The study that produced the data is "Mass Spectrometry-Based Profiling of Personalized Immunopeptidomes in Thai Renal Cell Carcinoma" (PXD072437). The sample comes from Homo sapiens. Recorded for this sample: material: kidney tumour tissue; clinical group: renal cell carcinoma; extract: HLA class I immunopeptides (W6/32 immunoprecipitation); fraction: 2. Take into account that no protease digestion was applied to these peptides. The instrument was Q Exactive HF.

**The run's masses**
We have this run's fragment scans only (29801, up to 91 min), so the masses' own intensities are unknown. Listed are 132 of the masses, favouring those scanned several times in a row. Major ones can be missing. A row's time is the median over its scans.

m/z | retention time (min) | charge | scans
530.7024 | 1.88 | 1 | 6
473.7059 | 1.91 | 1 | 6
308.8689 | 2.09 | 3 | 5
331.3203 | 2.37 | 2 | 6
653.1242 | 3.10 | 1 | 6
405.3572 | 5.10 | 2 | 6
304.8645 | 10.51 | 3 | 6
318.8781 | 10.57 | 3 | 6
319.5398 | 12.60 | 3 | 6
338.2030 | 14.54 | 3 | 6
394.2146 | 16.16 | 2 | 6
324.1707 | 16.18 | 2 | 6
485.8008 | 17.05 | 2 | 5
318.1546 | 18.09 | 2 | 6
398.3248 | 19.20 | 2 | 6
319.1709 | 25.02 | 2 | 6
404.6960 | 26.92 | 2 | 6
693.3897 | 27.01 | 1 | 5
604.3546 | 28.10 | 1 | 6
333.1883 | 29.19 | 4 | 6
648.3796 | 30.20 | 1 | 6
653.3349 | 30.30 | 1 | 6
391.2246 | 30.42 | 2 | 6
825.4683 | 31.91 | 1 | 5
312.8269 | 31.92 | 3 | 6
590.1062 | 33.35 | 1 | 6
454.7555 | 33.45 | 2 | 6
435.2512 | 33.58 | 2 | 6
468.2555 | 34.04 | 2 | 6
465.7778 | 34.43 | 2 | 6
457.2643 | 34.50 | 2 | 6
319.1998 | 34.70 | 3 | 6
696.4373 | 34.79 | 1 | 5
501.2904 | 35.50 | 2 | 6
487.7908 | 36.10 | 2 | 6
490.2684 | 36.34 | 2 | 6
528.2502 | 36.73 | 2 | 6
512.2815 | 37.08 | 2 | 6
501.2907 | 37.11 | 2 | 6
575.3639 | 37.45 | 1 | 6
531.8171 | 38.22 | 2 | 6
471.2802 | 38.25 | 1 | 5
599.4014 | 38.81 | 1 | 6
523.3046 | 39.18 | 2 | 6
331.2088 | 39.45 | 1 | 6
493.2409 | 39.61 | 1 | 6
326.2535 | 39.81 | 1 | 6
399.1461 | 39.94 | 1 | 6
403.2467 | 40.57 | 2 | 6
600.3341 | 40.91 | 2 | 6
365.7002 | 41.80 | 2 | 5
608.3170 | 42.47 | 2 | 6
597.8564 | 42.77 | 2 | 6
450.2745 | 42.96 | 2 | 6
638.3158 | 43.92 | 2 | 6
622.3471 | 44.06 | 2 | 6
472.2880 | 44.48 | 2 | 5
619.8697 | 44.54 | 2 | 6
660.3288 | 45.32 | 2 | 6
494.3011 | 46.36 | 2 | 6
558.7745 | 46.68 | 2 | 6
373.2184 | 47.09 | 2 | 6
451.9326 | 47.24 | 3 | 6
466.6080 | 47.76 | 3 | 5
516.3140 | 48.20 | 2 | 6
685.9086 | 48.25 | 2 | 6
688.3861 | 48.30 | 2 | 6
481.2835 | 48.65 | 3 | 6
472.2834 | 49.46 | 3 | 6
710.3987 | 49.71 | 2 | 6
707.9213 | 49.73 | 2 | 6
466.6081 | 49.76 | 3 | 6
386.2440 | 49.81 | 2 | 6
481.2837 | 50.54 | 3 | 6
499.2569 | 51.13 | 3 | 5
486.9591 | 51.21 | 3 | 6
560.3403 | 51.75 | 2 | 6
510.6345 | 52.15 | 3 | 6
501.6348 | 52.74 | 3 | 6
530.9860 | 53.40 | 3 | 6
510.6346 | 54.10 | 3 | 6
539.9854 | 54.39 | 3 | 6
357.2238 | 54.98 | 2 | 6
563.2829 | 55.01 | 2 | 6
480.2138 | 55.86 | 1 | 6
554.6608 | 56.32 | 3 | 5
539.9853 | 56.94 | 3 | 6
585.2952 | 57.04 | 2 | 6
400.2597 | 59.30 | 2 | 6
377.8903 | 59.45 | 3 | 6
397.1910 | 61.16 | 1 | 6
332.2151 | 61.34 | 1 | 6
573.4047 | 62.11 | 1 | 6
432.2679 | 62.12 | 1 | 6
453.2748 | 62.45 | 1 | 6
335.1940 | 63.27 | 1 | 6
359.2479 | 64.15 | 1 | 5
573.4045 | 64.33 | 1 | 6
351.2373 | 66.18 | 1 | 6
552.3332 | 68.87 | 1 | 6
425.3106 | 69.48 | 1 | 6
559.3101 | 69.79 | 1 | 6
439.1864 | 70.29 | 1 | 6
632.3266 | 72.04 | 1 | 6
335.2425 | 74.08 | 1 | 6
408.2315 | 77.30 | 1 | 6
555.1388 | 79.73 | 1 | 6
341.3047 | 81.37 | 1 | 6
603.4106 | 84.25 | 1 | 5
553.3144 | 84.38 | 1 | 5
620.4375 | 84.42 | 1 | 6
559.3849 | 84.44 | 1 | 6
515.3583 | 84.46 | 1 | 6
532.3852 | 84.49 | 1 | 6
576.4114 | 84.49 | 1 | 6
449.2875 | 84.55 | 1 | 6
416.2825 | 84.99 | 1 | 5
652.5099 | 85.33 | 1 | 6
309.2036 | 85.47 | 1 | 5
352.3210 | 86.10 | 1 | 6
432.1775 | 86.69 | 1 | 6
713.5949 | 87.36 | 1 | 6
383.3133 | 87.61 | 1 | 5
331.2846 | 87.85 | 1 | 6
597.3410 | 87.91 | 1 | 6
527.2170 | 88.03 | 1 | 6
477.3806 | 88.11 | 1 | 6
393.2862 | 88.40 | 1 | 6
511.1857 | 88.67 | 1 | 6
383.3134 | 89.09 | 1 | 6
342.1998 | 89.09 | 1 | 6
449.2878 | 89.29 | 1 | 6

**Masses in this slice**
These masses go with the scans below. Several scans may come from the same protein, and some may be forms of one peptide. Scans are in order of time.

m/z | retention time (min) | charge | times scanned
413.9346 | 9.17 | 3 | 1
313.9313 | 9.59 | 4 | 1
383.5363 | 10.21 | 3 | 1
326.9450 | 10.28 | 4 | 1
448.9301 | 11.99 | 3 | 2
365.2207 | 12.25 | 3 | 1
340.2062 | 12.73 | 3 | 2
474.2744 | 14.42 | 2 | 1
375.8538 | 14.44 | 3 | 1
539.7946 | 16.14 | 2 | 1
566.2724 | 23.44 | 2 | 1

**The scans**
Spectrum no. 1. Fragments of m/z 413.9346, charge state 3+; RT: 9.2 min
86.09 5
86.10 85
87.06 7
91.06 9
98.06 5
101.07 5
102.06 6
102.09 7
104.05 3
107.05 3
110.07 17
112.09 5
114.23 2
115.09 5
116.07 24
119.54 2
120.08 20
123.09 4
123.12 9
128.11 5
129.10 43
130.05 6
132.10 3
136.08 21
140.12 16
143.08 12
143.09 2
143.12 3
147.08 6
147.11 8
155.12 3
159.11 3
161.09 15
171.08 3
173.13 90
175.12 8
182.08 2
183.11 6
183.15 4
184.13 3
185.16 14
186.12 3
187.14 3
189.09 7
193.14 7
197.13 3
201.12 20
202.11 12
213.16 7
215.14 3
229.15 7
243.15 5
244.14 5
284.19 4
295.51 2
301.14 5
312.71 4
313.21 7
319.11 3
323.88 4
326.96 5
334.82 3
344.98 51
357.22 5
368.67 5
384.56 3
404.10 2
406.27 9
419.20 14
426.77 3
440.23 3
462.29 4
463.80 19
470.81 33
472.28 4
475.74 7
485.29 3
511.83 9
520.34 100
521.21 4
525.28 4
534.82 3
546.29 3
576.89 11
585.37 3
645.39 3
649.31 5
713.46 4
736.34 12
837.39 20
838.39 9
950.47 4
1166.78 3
Peak labels:
132.10	y1 +L
229.15	y2 +P
472.28	y4 +SR
585.37	y5 +L
713.46	y6 +K
470.81	y8 2+ +AR
520.34	y9 2+ +V
576.89	y10 2+ +L
201.12	b2 +SL
284.19	y5-H2O 2+
426.77	y7-NH3 2+
462.29	y8-NH3 2+
511.83	y9-NH3 2+
183.11	b2-H2O
173.13	a2
357.22	int. LSR
86.10	imm(L/I)
112.09	imm(R-NH3)
Sequences that fit: {"SLVARKLSRPL": "strong, 95%"}
From: Nicotinamide N-methyltransferase (NNMT, P40261)

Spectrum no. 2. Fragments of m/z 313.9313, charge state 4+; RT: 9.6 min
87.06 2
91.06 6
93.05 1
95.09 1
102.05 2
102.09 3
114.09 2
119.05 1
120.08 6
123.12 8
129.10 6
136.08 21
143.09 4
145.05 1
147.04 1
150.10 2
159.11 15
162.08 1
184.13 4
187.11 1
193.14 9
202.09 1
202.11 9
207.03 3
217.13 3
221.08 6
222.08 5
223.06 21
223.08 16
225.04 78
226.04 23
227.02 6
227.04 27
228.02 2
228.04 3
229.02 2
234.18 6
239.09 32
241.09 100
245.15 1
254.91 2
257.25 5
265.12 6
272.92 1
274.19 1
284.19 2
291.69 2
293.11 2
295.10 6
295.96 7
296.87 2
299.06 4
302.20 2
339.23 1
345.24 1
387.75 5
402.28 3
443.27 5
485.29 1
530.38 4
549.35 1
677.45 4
Peak labels:
402.28	y3 +VRK
530.38	y4 +K
677.45	y5 +F
339.23	y5 2+
387.75	y6 2+ +P
187.11	b2 +SV
129.10	y1-H2O
443.27	y7-H2O 2+
159.11	a2
102.05	imm(E)
120.08	imm(F)
136.08	imm(Y)
Sequences that fit: {"SVYEPFKVRK": "strong, 90%"}
From: Zinc finger protein 532 (ZNF532, Q9HCE3)

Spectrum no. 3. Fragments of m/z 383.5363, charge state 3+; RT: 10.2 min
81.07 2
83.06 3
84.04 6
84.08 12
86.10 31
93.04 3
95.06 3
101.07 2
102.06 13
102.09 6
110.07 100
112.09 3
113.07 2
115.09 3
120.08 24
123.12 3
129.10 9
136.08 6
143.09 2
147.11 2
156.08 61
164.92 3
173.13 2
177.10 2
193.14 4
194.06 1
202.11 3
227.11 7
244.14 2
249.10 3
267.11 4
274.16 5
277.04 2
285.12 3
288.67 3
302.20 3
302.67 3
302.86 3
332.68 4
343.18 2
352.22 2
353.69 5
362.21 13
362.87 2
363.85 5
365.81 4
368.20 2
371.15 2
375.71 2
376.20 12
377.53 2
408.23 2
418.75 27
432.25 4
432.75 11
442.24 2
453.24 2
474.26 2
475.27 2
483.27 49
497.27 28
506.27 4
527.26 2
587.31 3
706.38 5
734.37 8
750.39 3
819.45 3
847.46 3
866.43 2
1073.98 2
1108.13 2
Peak labels:
156.08	y1 +H
285.12	y2 +E
453.24	y7 2+
244.14	b2 +SR
274.16	b4 2+ +FR
302.67	b5 2+ +G
376.20	b6 2+ +F
432.75	b7 2+ +L
497.27	b8 2+ +E
267.11	y2-H2O
527.26	y4-H2O
227.11	b2-NH3
587.31	b5-NH3
734.37	b6-NH3
847.46	b7-NH3
377.53	p-H2O 3+
84.04	imm(E-H2O)
86.10	imm(L/I)
102.06	imm(E)
110.07	imm(H)
112.09	imm(R-NH3)
120.08	imm(F)
Sequences that fit: {"SRFRGFLEH": "very strong, 98%"}
From: Phospholipid-transporting ATPase VD (ATP10D, Q9P241)

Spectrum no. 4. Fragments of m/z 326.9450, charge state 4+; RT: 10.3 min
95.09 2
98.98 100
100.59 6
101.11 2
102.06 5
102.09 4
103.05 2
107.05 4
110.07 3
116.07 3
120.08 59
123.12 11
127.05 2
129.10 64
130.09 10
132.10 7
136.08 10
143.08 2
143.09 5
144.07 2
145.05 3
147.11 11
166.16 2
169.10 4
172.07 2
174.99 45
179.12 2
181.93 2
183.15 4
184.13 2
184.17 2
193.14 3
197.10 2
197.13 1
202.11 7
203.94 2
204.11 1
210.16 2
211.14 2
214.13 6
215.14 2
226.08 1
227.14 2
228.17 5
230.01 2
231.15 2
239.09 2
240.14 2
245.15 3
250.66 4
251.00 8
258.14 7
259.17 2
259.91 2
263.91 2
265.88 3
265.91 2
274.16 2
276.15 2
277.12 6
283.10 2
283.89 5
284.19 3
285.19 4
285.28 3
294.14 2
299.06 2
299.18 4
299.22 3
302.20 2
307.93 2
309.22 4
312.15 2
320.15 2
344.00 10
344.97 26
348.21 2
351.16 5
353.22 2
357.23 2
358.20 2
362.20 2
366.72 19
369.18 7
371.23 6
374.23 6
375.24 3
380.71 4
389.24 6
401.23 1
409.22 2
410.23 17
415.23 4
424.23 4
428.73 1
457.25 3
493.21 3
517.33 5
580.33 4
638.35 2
Peak labels:
147.11	y1 +K
276.15	y2 +E
389.24	y3 +L
517.33	y4 +K
259.17	y4 2+
228.17	b2 +KV
375.24	b3 +F
129.10	y1-H2O
130.09	y1-NH3
258.14	y2-H2O
371.23	y3-H2O
250.66	y4-NH3 2+
457.25	y8-NH3 2+
210.16	b2-H2O
211.14	b2-NH3
357.23	b3-H2O
101.11	a1
102.06	imm(E)
120.08	imm(F)
Sequences that fit: {"KVFGNEIKLEK": "very strong, 99%"}
From: Nucleolin (NCL, P19338)

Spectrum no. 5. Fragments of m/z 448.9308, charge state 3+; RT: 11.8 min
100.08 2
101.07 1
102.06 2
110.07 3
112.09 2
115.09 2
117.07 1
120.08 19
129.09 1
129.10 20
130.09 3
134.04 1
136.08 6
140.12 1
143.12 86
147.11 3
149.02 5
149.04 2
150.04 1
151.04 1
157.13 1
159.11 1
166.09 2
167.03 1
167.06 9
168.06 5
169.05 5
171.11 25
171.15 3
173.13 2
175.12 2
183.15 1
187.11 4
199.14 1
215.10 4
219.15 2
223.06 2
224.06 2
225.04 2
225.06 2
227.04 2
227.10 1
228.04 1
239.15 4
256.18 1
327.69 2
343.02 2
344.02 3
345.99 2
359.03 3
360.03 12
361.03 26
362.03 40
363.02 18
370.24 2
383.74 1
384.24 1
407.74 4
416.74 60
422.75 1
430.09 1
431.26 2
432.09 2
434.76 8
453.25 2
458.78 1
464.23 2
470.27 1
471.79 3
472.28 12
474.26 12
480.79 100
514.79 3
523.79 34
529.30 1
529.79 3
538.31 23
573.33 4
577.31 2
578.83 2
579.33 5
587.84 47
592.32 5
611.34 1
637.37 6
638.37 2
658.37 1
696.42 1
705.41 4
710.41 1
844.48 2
Peak labels:
147.11	y1 +K
592.32	y5
705.41	y6 +I
431.26	y7 2+ +R
480.79	y8 2+ +V
538.31	y9 2+ +D
587.84	y10 2+ +V
637.37	y11 2+ +V
171.11	b2 +AV
129.10	y1-H2O
130.09	y1-NH3
844.48	y7-NH3
422.75	y7-NH3 2+
471.79	y8-H2O 2+
472.28	y8-NH3 2+
529.30	y9-H2O 2+
529.79	y9-NH3 2+
578.83	y10-H2O 2+
579.33	y10-NH3 2+
143.12	a2
171.15	int. VV-CO
187.11	int. VD-CO
199.14	int. VV
215.10	int. VD
256.18	int. VR
470.27	int. VDVR
112.09	imm(R-NH3)
Sequences that fit: {"AVVDVRIGMTRK": "very strong, 99%"}
From: Nucleolin (NCL, P19338)

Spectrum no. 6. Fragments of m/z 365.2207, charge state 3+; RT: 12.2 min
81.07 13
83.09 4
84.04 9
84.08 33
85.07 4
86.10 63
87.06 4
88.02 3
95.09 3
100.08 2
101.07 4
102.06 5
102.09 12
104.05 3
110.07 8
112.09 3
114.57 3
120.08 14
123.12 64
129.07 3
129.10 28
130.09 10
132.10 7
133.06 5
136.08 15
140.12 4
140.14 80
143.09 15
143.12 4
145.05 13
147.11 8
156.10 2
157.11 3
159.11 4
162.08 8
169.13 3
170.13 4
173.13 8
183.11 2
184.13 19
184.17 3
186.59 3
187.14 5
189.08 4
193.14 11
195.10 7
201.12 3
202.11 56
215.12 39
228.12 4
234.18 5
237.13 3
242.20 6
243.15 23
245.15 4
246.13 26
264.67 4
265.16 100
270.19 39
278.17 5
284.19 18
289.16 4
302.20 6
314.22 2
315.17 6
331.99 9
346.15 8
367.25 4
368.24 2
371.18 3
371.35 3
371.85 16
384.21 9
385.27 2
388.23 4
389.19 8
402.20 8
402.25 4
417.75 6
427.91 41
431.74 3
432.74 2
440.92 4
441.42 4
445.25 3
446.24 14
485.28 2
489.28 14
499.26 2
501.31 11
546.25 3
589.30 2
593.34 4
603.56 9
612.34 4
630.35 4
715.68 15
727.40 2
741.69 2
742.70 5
Peak labels:
132.10	y1 +I
402.25	y3 +NR
501.31	y4 +V
630.35	y5 +E
727.40	y6 +P
270.19	b2 +RL
367.25	b3 +P
593.34	b5 +PE
612.34	y5-H2O
242.20	a2
84.04	imm(E-H2O)
86.10	imm(L/I)
87.06	imm(N)
102.06	imm(E)
112.09	imm(R-NH3)
Sequences that fit: {"RLPPEVNRI": "strong, 90%"}
From: Splicing factor 3B subunit 6 (SF3B6, Q9Y3B4)

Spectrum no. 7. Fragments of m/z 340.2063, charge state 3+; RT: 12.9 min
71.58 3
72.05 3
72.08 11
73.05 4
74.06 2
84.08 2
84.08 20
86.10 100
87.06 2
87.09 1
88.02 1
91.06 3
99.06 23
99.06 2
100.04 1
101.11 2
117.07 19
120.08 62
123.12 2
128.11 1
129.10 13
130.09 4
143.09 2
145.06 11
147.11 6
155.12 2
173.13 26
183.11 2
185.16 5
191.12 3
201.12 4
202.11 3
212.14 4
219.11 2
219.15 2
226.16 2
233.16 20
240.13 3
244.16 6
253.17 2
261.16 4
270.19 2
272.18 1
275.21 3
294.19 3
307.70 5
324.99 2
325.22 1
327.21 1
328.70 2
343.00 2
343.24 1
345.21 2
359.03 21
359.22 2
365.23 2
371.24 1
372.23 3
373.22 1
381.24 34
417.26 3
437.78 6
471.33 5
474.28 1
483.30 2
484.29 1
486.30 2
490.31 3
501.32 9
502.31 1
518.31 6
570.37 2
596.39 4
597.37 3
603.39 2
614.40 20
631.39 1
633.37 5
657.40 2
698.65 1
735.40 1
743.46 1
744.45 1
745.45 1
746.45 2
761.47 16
Peak labels:
147.11	y1 +K
74.06	y1 2+
244.16	y2 +P
345.21	y3 +T
501.32	y4 +R
614.40	y5 +L
307.70	y5 2+
761.47	y6 +F
381.24	y6 2+
437.78	y7 2+ +L
145.06	b2 +GS
129.10	y1-H2O
130.09	y1-NH3
226.16	y2-H2O
483.30	y4-H2O
484.29	y4-NH3
596.39	y5-H2O
597.37	y5-NH3
743.46	y6-H2O
372.23	y6-H2O 2+
240.13	b3-H2O
328.70	b6-H2O 2+
117.07	a2
173.13	int. SL-CO
183.11	int. SL-H2O
201.12	int. SL
233.16	int. LF-CO
261.16	int. LF
270.19	int. LR
371.24	int. LRT
417.26	int. FLR
518.31	int. FLRT
84.08	imm(K-NH3)
86.10	imm(L/I)
101.11	imm(K)
120.08	imm(F)
Sequences that fit: {"GSLFLRTPK": "very strong, 99%"}
From: L-lactate dehydrogenase A chain (LDHA, P00338)

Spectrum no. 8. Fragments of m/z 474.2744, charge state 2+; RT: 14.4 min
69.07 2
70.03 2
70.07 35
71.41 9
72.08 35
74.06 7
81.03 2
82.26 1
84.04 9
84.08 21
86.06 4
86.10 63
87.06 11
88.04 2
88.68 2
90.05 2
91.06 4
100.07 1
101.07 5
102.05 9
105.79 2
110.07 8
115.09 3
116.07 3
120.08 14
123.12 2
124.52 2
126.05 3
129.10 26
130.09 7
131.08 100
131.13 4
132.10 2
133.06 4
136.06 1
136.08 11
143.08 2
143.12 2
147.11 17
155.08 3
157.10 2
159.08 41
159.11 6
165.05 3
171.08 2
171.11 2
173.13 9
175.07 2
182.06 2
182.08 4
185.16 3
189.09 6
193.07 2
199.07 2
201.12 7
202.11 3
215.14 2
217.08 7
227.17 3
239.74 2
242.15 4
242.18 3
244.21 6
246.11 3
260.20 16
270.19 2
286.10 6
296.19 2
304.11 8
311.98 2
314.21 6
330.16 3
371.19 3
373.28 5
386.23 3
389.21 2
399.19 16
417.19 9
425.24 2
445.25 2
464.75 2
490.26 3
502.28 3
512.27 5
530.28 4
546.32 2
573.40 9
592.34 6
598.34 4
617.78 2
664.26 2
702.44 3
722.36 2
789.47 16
Peak labels:
147.11	y1 +K
260.20	y2 +L
373.28	y3 +I
573.40	y5 +SL
702.44	y6 +E
789.47	y7 +S
159.08	b2 +SA
246.11	b3 +S
129.10	y1-H2O
130.09	y1-NH3
242.18	y2-H2O
386.23	y7-H2O 2+
131.08	a2
286.10	int. SES-H2O
296.19	int. SLI-H2O
304.11	int. SES
314.21	int. SLI
330.16	int. ESL
417.19	int. SESL
84.04	imm(E-H2O)
84.08	imm(K-NH3)
86.10	imm(L/I)
102.05	imm(E)
Sequences that fit: {"SASESLILK": "very strong, 98%"}
From: E3 ubiquitin-protein ligase MYCBP2 (MYCBP2, O75592)

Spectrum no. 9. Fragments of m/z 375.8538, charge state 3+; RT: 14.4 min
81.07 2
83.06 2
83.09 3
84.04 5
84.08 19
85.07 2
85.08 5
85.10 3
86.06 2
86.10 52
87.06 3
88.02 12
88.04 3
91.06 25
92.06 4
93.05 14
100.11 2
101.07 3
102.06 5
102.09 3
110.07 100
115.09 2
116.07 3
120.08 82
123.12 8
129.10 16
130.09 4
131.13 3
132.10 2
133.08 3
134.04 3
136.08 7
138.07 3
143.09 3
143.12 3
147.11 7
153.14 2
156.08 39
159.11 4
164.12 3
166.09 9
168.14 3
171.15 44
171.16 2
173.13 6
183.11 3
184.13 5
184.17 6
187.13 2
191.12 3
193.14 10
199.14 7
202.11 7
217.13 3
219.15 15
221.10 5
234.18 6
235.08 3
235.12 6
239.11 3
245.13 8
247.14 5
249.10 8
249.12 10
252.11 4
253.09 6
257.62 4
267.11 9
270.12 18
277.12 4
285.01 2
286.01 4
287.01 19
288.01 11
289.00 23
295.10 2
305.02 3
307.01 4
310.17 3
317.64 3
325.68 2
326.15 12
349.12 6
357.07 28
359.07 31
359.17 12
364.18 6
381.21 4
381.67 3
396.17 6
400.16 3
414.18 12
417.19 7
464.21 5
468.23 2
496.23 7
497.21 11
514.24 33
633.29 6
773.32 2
Peak labels:
156.08	y1 +H
270.12	y2 +N
417.19	y3 +F
514.24	y4 +P
257.62	y4 2+
326.15	y5 2+ +H
464.21	y7 2+ +FE
199.14	b2 +VV
138.07	y1-H2O
252.11	y2-H2O
253.09	y2-NH3
400.16	y3-NH3
496.23	y4-H2O
497.21	y4-NH3
317.64	y5-NH3 2+
381.67	y6-H2O 2+
171.15	a2
359.17	int. PFN
396.17	int. FEH-H2O
414.18	int. FEH
84.04	imm(E-H2O)
87.06	imm(N)
102.06	imm(E)
110.07	imm(H)
120.08	imm(F)
Sequences that fit: {"VVFEHPFNH": "very strong, 99%"}
From: Phospholipid-transporting ATPase ABCA3 (ABCA3, Q99758)

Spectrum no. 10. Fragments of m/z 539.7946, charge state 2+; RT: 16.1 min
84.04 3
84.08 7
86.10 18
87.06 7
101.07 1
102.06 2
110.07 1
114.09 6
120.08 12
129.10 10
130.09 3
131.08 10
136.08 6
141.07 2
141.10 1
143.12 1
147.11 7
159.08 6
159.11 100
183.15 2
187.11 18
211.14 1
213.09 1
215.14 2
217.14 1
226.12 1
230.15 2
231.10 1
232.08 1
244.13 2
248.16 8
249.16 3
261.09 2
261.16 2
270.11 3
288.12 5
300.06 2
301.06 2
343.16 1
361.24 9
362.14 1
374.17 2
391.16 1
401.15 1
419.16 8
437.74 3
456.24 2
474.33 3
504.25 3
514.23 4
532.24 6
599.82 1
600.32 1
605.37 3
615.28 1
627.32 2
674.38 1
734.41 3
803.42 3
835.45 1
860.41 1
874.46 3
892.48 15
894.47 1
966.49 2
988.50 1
Peak labels:
147.11	y1 +K
248.16	y2 +T
361.24	y3 +I
474.33	y4 +I
605.37	y5 +M
734.41	y6 +E
835.45	y7 +T
892.48	y8 +G
187.11	b2 +SV
244.13	b3 +G
129.10	y1-H2O
130.09	y1-NH3
230.15	y2-H2O
874.46	y8-H2O
437.74	y8-H2O 2+
226.12	b3-H2O
159.11	a2
131.08	int. GT-CO
141.07	int. GT-H2O
159.08	int. GT
213.09	int. TE-H2O
215.14	int. IT
231.10	int. TE
261.09	int. EM
270.11	int. GTE-H2O
288.12	int. GTE
362.14	int. TEM
374.17	int. EMI
419.16	int. GTEM
84.04	imm(E-H2O)
84.08	imm(K-NH3)
86.10	imm(L/I)
102.06	imm(E)
Sequences that fit: {"SVGTEMIITK": "very strong, 99%"}
From: T-box transcription factor TBX6 (TBX6, O95947)

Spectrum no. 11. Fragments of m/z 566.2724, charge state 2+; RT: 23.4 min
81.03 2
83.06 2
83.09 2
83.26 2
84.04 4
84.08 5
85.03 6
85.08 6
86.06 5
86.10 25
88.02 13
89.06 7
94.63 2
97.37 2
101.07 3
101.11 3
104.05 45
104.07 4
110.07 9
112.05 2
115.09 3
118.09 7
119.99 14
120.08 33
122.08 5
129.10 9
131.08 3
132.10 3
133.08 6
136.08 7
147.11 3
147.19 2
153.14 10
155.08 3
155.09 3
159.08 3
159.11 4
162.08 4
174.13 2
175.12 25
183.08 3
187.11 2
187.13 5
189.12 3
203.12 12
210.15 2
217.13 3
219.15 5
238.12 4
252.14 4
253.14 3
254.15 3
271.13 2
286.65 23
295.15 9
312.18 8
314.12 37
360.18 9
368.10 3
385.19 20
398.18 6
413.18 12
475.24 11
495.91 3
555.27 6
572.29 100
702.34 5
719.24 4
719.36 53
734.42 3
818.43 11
Peak labels:
175.12	y1 +R
312.18	y2 +H
475.24	y3 +Y
572.29	y4 +P
286.65	y4 2+
719.36	y5 +F
360.18	y5 2+
818.43	y6 +V
183.08	b2 +(pyro)-QA
314.12	b3 +M
413.18	b4 +V
295.15	y2-NH3
555.27	y4-NH3
702.34	y5-NH3
84.04	a1
155.08	a2
385.19	a4
398.18	int. PYH
101.07	imm(Q)
104.05	imm(M)
110.07	imm(H)
120.08	imm(F)
136.08	imm(Y)
Sequences that fit: {"(pyro)-QAMVFPYHR": "very strong, 99%"}
From: Neurogenic locus notch homolog protein 3 (NOTCH3, Q9UM47)

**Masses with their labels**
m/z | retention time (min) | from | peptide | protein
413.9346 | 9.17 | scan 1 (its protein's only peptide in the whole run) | SLVARKLSRPL | NNMT (rests on one peptide)
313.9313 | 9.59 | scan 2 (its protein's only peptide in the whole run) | SVYEPFKVRK | ZNF532 (rests on one peptide)
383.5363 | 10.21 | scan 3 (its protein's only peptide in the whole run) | SRFRGFLEH | ATP10D (rests on one peptide)
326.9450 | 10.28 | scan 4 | KVFGNEIKLEK | NCL
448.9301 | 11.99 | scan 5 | AVVDVRIGMTRK | NCL
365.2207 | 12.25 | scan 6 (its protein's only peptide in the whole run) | RLPPEVNRI | SF3B6 (rests on one peptide)
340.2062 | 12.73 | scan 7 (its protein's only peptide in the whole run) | GSLFLRTPK | LDHA (rests on one peptide)
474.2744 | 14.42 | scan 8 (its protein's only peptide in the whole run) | SASESLILK | MYCBP2 (rests on one peptide)
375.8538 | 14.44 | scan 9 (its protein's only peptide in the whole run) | VVFEHPFNH | ABCA3 (rests on one peptide)
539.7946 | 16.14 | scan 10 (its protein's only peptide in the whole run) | SVGTEMIITK | TBX6 (rests on one peptide)
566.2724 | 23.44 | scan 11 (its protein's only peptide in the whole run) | (pyro)-QAMVFPYHR | NOTCH3 (rests on one peptide)

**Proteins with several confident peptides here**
- Scans 4 and 5: 2 peptides of Nucleolin (NCL, P19338). These scans cover residues 337-348 and 370-380 of its 710 residues.